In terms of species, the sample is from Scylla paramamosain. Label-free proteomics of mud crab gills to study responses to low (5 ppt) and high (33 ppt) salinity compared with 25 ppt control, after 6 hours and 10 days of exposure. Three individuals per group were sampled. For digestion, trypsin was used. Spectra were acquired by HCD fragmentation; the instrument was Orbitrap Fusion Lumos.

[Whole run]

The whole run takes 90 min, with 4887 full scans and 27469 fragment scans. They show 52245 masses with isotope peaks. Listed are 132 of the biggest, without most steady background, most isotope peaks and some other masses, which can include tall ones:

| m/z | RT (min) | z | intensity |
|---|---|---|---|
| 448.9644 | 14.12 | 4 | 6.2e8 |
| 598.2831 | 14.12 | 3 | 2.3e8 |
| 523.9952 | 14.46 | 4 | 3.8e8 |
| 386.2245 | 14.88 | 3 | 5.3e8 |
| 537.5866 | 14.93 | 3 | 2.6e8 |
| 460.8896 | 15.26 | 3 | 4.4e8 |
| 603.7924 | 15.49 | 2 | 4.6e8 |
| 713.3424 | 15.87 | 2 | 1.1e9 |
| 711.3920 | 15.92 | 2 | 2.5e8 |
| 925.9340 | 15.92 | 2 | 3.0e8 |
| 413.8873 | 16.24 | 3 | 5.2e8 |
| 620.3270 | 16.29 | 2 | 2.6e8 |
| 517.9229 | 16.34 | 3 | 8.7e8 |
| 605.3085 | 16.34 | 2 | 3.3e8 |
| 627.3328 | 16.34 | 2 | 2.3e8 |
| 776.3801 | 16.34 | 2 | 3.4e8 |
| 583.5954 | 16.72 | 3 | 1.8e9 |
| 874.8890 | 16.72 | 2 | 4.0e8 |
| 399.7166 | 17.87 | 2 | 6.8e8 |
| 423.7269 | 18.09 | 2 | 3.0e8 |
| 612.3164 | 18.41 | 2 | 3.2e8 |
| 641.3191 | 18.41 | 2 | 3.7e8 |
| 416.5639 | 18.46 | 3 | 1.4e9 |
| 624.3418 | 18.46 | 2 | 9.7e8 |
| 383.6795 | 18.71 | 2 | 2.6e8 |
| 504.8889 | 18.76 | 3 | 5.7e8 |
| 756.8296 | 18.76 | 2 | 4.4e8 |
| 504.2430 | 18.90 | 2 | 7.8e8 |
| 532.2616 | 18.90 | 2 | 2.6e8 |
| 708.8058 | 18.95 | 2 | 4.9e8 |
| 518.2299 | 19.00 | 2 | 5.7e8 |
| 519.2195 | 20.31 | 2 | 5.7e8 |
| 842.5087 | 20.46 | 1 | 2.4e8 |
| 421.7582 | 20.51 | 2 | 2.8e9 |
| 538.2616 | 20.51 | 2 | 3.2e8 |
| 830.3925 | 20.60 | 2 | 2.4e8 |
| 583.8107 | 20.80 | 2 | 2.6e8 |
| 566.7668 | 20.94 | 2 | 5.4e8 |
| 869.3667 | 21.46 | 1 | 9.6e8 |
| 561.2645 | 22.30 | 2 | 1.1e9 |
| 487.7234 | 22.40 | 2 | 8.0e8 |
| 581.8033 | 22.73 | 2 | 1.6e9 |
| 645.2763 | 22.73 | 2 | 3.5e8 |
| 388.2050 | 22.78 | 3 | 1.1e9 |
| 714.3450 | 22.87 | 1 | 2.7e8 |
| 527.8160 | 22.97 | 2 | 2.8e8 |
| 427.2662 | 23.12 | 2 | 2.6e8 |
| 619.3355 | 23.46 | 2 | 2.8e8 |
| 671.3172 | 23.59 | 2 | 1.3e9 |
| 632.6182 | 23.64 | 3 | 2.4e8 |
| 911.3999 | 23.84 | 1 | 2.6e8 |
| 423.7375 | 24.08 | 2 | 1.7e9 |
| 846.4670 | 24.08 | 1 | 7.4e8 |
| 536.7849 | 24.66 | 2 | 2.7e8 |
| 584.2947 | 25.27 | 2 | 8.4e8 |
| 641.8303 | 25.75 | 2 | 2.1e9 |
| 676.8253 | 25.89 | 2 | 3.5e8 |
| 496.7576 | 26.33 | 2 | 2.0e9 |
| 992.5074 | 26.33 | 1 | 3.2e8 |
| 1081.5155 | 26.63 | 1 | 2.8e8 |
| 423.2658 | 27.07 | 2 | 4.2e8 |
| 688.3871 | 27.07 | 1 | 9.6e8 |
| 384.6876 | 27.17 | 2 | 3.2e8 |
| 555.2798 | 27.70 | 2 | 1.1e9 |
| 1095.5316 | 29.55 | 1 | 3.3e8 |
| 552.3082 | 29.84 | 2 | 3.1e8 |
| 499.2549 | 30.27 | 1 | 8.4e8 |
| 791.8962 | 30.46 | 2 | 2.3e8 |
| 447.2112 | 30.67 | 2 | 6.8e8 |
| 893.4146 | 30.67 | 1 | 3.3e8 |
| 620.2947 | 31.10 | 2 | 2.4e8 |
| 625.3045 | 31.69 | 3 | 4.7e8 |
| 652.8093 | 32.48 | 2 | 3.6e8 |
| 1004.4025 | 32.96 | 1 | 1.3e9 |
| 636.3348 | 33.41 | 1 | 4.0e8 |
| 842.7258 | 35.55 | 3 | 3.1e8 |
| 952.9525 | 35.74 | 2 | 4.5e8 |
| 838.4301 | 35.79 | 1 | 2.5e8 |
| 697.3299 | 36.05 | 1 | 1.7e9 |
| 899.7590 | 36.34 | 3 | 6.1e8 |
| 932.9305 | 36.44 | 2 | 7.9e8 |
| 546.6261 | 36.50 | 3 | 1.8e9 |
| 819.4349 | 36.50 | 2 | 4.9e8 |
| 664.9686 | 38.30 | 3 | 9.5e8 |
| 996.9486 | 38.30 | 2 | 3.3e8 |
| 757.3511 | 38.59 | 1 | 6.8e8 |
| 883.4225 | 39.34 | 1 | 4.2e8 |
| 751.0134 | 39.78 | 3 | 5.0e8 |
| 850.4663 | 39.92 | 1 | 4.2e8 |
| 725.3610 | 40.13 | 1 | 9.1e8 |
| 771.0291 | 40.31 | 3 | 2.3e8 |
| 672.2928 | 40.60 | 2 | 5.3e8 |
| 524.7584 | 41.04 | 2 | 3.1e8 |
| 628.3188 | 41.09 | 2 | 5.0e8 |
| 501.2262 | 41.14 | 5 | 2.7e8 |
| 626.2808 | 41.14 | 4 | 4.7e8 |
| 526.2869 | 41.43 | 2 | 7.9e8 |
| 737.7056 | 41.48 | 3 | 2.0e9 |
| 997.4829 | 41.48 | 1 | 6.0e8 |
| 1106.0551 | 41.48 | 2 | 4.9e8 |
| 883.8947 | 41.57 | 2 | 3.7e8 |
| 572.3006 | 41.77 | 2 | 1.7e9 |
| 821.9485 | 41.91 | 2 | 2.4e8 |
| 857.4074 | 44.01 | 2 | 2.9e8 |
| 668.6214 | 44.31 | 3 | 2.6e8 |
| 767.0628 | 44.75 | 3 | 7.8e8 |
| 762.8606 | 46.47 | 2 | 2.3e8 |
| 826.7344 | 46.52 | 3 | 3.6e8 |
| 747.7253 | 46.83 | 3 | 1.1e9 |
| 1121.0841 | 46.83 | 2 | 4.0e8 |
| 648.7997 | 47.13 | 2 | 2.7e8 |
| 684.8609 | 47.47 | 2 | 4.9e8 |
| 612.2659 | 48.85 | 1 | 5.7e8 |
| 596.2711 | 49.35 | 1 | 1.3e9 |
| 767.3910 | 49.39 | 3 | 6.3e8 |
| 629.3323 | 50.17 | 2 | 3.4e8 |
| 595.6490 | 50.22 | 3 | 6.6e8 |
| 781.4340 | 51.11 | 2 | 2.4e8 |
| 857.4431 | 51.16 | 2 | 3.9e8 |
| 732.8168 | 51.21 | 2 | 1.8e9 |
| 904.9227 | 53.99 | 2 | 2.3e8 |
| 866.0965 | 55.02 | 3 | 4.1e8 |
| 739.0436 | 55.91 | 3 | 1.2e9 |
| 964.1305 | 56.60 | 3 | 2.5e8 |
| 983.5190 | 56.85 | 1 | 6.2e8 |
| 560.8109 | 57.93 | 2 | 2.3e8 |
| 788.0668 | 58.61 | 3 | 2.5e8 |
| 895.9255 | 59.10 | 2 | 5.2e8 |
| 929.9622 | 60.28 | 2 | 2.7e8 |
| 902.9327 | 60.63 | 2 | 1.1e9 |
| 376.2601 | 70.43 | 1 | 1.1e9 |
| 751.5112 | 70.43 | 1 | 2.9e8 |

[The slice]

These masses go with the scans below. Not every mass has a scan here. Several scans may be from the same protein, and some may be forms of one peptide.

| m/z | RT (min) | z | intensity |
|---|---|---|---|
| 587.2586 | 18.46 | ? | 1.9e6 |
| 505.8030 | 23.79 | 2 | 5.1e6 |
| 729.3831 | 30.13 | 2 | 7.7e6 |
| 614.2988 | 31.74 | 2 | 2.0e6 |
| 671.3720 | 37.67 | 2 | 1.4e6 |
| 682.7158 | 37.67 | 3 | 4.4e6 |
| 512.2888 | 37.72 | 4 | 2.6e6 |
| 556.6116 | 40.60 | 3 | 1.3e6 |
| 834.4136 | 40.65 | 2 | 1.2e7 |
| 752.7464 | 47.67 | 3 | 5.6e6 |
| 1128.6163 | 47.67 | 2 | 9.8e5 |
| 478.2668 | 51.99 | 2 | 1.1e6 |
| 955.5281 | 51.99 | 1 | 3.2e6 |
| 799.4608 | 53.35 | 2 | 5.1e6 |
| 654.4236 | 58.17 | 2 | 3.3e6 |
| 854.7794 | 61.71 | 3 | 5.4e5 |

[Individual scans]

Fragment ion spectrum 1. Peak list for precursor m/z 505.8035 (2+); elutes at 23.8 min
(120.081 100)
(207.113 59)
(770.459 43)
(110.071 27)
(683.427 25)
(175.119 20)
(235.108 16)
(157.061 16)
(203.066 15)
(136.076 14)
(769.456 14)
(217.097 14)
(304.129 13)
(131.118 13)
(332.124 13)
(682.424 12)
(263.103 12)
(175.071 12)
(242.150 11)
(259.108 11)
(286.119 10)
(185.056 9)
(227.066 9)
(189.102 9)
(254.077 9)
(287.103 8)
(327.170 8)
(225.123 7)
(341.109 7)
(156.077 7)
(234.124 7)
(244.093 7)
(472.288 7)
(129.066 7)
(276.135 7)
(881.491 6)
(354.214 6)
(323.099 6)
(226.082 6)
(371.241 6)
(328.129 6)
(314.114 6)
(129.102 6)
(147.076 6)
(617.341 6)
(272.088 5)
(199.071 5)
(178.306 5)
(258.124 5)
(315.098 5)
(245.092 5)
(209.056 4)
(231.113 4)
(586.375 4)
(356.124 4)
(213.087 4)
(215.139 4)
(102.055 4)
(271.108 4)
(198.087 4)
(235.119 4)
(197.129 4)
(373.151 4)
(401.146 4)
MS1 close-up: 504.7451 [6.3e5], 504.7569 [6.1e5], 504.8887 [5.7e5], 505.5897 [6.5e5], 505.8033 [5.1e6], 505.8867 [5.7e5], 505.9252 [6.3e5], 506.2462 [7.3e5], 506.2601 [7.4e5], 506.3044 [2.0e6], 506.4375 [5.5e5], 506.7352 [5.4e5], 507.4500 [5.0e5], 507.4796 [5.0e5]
Proposed peptides:
1. LQSPLTPVR: likely, 80%
Protein: Clotting protein (A0A3G1VUM8), if the peptide is right
What each peak is:
y1	175.12
y3	371.24
y4	472.29
y6	682.42
y7	769.46
b2	242.15
y3-NH3	354.21
b2-NH3	225.12

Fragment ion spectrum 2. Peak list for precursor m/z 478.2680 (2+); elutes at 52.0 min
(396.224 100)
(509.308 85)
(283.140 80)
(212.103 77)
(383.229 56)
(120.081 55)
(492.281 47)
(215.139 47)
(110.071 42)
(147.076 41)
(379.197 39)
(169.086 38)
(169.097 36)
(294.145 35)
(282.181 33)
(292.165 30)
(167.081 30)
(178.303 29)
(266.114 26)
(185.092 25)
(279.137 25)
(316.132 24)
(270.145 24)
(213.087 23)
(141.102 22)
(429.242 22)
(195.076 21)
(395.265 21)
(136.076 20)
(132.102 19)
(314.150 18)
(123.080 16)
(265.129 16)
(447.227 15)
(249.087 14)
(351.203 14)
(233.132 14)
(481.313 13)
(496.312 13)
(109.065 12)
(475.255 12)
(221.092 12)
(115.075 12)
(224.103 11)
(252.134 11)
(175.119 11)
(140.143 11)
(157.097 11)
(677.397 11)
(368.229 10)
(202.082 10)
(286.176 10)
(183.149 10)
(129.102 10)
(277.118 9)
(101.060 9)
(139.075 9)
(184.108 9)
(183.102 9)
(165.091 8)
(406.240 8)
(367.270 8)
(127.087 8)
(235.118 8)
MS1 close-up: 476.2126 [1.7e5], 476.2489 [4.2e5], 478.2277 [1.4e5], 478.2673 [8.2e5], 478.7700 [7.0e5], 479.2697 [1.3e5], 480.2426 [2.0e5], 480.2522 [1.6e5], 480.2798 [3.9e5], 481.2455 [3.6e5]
Proposed peptides:
1. NPALLPAM(ox)L: confident, 99%
Protein: Clotting protein (A0A3G1VUM8)
What each peak is:
y1	132.10
y2	279.14
y4	447.23
b2	212.10
b3	283.14
b4	396.22
b5	509.31
b7	677.40
y2-CH4SO	215.14
y3-CH4SO	286.18
y4-CH4SO	383.23
y5-CH4SO	496.31
b2-NH3	195.08
b3-H2O	265.13
b3-NH3	266.11
b4-NH3	379.20
b5-NH3	492.28
a2	184.11
a4	368.23
a5	481.31
PAL internal	282.18
PAM(ox) internal	316.13
PALL internal	395.27

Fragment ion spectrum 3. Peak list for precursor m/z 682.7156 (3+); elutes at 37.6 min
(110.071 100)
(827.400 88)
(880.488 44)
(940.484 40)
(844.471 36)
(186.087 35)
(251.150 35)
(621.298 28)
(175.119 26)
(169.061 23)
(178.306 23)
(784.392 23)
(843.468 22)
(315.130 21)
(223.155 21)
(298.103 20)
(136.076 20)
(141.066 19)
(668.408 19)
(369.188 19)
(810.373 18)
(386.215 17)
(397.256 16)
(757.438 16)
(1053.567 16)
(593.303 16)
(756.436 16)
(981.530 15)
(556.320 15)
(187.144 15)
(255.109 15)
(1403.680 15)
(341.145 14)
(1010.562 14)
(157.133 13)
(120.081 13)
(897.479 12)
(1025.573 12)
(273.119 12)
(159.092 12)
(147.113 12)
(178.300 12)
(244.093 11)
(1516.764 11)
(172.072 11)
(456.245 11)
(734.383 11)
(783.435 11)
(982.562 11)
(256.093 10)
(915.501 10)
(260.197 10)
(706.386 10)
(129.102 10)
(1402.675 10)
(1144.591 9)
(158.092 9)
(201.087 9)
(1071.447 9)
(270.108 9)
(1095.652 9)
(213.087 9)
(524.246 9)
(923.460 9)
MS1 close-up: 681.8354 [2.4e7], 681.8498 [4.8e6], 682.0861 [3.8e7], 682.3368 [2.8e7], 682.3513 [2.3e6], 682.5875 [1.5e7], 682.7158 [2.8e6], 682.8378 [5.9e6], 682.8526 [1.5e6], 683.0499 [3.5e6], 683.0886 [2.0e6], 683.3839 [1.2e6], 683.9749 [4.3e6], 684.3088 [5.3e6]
Proposed peptides:
1. RPK(carb)EGTDLLLPDTGLHLK: probable, 90%
Protein: Clotting protein (A0A3G1VUM8)
What each peak is:
y1	147.11
y2	260.20
y3	397.26
y6	668.41
y7	783.44
y8	880.49
b7	827.40
b8	940.48
b9	1053.57
y1-H2O	129.10
b7-NH3	810.37
b8-NH3	923.46
a9	1025.57
PDTGLH internal	621.30
immonium H	110.07

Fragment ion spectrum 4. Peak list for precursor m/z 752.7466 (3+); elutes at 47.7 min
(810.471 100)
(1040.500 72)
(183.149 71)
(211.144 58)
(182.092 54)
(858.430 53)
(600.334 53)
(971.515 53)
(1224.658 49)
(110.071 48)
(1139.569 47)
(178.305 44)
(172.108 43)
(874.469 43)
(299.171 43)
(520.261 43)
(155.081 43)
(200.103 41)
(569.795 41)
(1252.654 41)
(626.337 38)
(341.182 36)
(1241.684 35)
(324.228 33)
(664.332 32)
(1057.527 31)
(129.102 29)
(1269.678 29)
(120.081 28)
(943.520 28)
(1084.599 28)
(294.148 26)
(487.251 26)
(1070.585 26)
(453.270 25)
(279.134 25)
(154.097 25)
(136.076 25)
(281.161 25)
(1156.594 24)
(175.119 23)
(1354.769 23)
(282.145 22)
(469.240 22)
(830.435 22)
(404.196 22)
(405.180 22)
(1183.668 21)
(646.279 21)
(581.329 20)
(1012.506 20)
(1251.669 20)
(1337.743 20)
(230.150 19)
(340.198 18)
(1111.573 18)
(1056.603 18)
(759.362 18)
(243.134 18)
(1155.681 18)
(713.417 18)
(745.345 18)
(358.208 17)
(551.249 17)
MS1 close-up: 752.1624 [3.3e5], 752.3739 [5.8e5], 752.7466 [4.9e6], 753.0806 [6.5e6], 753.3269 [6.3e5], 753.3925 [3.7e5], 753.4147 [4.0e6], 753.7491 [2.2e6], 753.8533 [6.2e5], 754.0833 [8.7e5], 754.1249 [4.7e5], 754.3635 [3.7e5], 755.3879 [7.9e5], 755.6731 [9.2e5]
Proposed peptides:
1. QAVITSGRDEVLIPILEQM(ox)K: confident, 99%
Protein: Clotting protein (A0A3G1VUM8)
What each peak is:
y2	294.15
y4	551.25
y5	664.33
y7	874.47
b2	200.10
b3	299.17
b6	600.33
b10	1057.53
b11	1156.59
b12	1269.68
y1-H2O	129.10
y2-CH4SO	230.15
y3-CH4SO	358.21
y3-H2O	404.20
y3-NH3	405.18
y4-CH4SO	487.25
y6-CH4SO	713.42
y7-CH4SO	810.47
b2-H2O	182.09
b3-H2O	281.16
b3-NH3	282.15
b10-NH3	1040.50
b10-H2O^2	520.26
b11-NH3	1139.57
b11-H2O^2	569.80
b12-H2O	1251.67
b12-NH3	1252.65
b12-H2O^2	626.34
a2	172.11
a12	1241.68
LIP internal	324.23
PILE internal	453.27
PILEQ internal	581.33

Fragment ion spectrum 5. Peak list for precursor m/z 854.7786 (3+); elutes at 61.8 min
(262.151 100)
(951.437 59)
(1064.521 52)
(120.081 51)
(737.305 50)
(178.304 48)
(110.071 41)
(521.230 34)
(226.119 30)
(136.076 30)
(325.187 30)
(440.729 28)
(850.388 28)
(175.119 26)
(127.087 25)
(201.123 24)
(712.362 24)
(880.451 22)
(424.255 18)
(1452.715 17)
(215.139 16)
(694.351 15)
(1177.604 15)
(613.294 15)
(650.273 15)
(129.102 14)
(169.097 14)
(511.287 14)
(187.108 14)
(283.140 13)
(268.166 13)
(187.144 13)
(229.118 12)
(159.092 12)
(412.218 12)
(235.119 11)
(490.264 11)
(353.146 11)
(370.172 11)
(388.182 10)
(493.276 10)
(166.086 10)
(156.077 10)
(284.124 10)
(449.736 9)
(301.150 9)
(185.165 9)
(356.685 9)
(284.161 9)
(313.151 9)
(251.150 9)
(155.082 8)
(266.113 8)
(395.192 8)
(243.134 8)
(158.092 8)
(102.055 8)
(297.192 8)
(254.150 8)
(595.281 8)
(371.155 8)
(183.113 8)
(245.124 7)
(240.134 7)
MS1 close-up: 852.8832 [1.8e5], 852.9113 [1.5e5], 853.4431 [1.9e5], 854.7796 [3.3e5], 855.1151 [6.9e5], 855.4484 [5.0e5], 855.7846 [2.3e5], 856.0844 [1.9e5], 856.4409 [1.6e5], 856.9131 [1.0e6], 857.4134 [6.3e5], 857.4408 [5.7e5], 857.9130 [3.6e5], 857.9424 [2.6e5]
Proposed peptides:
1. EK(carb)SPQVVSVISSTLITLSEGSDSR: likely, 65%
2. (carb)-EKSPQVVSVISSTLITLSEGSDSR: unlikely, 25%
Protein: Clotting protein (A0A3G1VUM8)
What each peak is, taking the likeliest candidate:
y1	175.12
y2	262.15
y5	521.23
y6	650.27
y7	737.31
y8	850.39
y9	951.44
y10	1064.52
y11	1177.60
y14	1452.72
b2	301.15
b3	388.18
b5	613.29
b6	712.36
b6^2	356.69
b8^2	449.74
y1-NH3	158.09
y2-NH3	245.12
b2-H2O	283.14
b2-NH3	284.12
b3-H2O	370.17
b3-NH3	371.16
b5-H2O	595.28
b6-H2O	694.35
b8-H2O	880.45
b8-H2O^2	440.73
b9-H2O^2	490.26
a1	102.06
VS-H2O internal	169.10
IS-H2O internal	183.11
VS internal	187.11
TL-CO internal	187.14
IS internal	201.12
TL internal	215.14
PQ internal	226.12
SPQ internal	313.15
PQV internal	325.19
SPQV internal	412.22
PQVV internal	424.26
PQVVS internal	511.29

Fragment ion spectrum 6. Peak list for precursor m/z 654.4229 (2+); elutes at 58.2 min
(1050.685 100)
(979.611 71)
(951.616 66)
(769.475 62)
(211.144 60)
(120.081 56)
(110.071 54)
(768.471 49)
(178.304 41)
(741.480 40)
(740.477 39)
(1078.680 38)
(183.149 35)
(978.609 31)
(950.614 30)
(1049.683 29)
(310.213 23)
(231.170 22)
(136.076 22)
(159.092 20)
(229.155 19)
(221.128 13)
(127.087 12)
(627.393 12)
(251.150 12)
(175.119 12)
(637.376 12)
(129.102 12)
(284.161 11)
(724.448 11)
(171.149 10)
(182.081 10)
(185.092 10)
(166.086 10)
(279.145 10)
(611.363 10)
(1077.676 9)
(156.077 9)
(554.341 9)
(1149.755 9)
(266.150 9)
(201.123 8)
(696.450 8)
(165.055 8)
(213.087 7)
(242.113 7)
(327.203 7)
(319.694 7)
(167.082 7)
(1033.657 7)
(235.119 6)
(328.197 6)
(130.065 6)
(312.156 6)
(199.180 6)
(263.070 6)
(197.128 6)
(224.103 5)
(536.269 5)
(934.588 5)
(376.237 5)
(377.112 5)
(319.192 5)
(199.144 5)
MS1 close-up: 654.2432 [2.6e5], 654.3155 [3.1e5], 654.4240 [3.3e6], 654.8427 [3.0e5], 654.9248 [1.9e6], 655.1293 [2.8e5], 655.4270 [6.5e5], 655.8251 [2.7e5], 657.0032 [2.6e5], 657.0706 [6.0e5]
Proposed peptides:
1. RGIINTIPLVVL: likely, 70%
Protein: Clotting protein (A0A3G1VUM8), if the peptide is right
What each peak is:
y2	231.17
b5	554.34
b6^2	328.20
b7	768.47
b9	978.61
b10	1077.68
b6-H2O	637.38
b6-H2O^2	319.19
a7	740.48
a9	950.61
a10	1049.68

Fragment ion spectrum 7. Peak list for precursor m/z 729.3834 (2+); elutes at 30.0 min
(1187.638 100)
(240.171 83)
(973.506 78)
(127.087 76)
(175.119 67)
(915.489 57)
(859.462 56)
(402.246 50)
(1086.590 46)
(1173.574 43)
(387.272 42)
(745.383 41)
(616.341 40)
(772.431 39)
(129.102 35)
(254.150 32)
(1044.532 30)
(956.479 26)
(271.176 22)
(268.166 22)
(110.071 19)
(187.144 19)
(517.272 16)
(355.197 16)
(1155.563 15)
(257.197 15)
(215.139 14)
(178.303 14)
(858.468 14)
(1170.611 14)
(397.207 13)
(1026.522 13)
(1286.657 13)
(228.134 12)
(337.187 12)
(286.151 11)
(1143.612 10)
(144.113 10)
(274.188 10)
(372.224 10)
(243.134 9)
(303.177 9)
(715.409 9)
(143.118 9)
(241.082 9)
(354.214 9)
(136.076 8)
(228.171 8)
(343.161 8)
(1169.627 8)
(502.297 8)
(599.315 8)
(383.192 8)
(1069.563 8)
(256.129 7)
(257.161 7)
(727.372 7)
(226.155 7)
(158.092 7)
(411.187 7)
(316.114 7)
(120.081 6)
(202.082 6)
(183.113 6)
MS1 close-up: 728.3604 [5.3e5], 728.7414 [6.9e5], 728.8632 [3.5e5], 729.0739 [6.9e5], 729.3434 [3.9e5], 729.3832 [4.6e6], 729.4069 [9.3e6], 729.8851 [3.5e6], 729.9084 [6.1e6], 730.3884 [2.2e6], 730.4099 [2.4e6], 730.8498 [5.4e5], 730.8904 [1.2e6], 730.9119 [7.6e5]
Proposed peptides:
1. K(carb)LEEGIEVDVQR: possible, 50%
2. (carb)-KLEEGIEVDVQR: possible, 40%
Protein: Clotting protein (A0A3G1VUM8)
What each peak is, taking the likeliest candidate:
y1	175.12
y2	303.18
y3	402.25
y4	517.27
y5	616.34
y6	745.38
y7	858.47
y8	915.49
y9	1044.53
y10	1173.57
y11	1286.66
y1-NH3	158.09
y2-NH3	286.15
y5-NH3	599.32
y6-H2O	727.37
y9-H2O	1026.52
y10-H2O	1155.56
b2-NH3	268.17
b3-NH3	397.21
a1	144.11
a2	257.20
EEG internal	316.11
DVQ internal	343.16

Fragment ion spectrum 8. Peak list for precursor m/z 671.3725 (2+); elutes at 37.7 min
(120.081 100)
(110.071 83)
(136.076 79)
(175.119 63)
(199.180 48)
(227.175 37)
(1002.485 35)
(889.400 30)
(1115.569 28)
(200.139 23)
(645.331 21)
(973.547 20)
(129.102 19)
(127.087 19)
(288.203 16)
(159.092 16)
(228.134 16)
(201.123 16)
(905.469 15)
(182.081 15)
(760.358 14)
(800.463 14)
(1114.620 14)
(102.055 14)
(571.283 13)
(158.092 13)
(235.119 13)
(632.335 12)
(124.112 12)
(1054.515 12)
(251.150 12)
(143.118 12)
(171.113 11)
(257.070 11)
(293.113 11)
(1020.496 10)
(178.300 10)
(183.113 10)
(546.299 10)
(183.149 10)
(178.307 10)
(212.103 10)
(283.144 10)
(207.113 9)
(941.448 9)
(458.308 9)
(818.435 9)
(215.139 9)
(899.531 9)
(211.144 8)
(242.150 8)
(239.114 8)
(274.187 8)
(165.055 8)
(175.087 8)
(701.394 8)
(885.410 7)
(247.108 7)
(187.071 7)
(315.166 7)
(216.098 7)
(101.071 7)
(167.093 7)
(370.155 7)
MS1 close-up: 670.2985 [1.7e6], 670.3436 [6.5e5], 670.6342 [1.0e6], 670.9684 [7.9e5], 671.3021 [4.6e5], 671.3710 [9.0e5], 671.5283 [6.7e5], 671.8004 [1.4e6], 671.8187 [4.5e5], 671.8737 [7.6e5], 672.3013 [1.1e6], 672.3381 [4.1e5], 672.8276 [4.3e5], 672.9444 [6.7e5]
Proposed peptides:
1. LLLLEDNQEVR: confident, 99%
Protein: Venom dipeptidyl peptidase 4 (O3P69_001205, A0AAW0UPG6)
What each peak is:
y1	175.12
y2	274.19
y5	645.33
y6	760.36
y7	889.40
y8	1002.49
y9	1115.57
b2	227.18
y1-NH3	158.09
a2	199.18
immonium Q	101.07
immonium E	102.06

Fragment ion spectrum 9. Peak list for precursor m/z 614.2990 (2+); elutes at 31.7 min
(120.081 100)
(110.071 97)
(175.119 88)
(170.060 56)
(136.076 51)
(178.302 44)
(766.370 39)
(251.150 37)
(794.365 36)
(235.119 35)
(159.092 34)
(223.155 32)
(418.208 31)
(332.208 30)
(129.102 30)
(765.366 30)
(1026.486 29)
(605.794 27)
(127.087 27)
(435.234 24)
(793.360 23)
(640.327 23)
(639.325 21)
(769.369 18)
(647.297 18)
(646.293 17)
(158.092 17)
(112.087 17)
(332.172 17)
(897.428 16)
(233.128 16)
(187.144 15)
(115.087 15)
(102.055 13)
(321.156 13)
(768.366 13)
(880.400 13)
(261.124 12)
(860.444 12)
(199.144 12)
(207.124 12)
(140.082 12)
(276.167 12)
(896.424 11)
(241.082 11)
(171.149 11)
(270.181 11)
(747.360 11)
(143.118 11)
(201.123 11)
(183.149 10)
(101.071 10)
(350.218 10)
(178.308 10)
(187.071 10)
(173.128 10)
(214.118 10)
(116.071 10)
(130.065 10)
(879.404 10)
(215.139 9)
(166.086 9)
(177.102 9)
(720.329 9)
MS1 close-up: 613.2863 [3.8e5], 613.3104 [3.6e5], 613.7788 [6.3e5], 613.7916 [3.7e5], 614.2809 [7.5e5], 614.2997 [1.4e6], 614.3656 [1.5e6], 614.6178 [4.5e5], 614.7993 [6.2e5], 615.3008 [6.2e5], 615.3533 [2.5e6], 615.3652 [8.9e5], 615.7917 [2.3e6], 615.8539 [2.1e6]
Proposed peptides:
1. (fo)-FRQEGFPYR: likely, 75%
Protein: Clotting protein (A0A3G1VUM8), if the peptide is right
What each peak is:
y1	175.12
y3	435.23
y5	639.33
y6	768.37
y7	896.42
b2	332.17
b5	646.29
b6	793.36
y1-NH3	158.09
y2-NH3	321.16
y3-NH3	418.21
y7-NH3	879.40
a6	765.37
immonium Q	101.07
immonium E	102.06
immonium R-NH3	112.09
immonium F	120.08
immonium Y	136.08

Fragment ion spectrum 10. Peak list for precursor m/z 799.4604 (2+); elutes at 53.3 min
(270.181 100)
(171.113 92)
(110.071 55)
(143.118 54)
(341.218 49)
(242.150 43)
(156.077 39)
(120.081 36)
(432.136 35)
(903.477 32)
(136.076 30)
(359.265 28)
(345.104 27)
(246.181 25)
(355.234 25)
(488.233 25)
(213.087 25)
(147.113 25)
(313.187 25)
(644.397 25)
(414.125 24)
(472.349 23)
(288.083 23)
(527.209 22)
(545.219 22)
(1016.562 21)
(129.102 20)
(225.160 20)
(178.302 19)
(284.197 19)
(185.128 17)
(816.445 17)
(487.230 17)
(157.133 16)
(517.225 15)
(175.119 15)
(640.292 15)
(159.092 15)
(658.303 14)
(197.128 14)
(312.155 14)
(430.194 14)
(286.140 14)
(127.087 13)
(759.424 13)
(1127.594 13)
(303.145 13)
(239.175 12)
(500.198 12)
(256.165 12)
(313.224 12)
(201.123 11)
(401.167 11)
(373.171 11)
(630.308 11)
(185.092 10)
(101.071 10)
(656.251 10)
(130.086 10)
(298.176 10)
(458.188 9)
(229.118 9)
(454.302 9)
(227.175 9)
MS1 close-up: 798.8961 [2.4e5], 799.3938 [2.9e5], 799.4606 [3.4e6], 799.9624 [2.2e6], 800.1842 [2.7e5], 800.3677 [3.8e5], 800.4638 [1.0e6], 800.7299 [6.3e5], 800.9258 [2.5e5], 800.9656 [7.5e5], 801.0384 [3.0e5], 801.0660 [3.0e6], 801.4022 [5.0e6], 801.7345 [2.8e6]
Proposed peptides:
1. AVVALQLSGN(deam)GDILVK: confident, 99%
Protein: Clotting protein (A0A3G1VUM8)
What each peak is:
y1	147.11
y2	246.18
y3	359.27
y4	472.35
y6	644.40
y7	759.42
y8	816.45
y9	903.48
y10	1016.56
b2	171.11
b3	270.18
b4	341.22
b5	454.30
y1-H2O	129.10
y1-NH3	130.09
y11-NH3	1127.59
a2	143.12
a4	313.22
VAL internal	284.20
GDI internal	286.14
N(deam)GD internal	288.08
ALQ internal	313.19
GN(deam)GD internal	345.10
LQL internal	355.23
LSGN(deam) internal	373.17
N(deam)GDI internal	401.17
immonium Q	101.07

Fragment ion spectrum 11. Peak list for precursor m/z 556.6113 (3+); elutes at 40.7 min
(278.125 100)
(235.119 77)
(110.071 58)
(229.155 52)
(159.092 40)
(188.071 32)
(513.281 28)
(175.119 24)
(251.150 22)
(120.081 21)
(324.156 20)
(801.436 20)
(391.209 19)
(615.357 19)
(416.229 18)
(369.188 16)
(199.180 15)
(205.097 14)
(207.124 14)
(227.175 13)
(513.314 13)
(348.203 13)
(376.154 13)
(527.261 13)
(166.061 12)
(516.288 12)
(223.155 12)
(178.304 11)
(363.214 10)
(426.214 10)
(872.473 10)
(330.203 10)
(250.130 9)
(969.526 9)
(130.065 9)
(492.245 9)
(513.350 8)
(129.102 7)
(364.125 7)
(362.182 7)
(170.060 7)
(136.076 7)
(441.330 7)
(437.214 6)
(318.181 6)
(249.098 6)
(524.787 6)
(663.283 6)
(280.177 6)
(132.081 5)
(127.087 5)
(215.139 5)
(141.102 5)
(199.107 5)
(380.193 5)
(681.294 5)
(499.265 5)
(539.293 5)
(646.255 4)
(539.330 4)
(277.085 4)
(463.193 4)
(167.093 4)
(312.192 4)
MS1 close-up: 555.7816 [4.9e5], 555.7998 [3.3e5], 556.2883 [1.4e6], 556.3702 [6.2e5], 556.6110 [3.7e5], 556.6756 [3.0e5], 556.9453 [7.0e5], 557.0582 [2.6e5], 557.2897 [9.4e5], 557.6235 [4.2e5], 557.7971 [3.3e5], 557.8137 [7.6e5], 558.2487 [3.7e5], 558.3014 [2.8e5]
Proposed peptides:
1. M(ox)EVPPEPAWVNNIR: confident, 99%
Protein: Clotting protein (A0A3G1VUM8)
What each peak is:
y1	175.12
y4	516.29
y5	615.36
y6	801.44
y7	872.47
y8	969.53
b2	277.09
b3	376.15
y4-NH3	499.27
b6-H2O	681.29
immonium W	159.09

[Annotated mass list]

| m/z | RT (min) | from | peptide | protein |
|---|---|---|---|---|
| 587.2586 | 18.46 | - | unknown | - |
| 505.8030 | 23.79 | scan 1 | LQSPLTPVR (uncertain) | Clotting protein (A0A3G1VUM8), if the peptide is right |
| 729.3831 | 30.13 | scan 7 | K(carb)LEEGIEVDVQR (site uncertain) | Clotting protein (A0A3G1VUM8) |
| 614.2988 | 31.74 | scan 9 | (fo)-FRQEGFPYR (uncertain) | Clotting protein (A0A3G1VUM8), if the peptide is right |
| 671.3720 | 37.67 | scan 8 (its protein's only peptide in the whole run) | LLLLEDNQEVR | Venom dipeptidyl peptidase 4 (A0AAW0UPG6) (rests on one peptide) |
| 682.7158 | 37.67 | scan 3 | RPK(carb)EGTDLLLPDTGLHLK | Clotting protein (A0A3G1VUM8) |
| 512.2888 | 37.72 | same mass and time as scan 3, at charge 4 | RPK(carb)EGTDLLLPDTGLHLK | Clotting protein (A0A3G1VUM8) |
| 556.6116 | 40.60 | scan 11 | M(ox)EVPPEPAWVNNIR | Clotting protein (A0A3G1VUM8) |
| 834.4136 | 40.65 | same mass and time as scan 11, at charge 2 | M(ox)EVPPEPAWVNNIR | Clotting protein (A0A3G1VUM8) |
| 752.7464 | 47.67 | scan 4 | QAVITSGRDEVLIPILEQM(ox)K | Clotting protein (A0A3G1VUM8) |
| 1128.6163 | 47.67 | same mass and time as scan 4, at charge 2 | QAVITSGRDEVLIPILEQM(ox)K | Clotting protein (A0A3G1VUM8) |
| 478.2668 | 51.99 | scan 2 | NPALLPAM(ox)L | Clotting protein (A0A3G1VUM8) |
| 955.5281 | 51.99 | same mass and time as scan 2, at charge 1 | NPALLPAM(ox)L | Clotting protein (A0A3G1VUM8) |
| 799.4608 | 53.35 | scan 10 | AVVALQLSGN(deam)GDILVK | Clotting protein (A0A3G1VUM8) |
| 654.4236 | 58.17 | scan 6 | RGIINTIPLVVL (uncertain) | Clotting protein (A0A3G1VUM8), if the peptide is right |
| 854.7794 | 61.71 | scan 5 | EK(carb)SPQVVSVISSTLITLSEGSDSR (site uncertain) | Clotting protein (A0A3G1VUM8) |

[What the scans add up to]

- Scans 2, 3, 4, 5, 7, 10 and 11: 7 peptides of Clotting protein (A0A3G1VUM8). These scans cover residues 51-66, 118-131, 184-195, 430-449, 472-480, 644-667 and 982-999 of its 1537 residues. Scans 1, 6 and 9 may belong here too.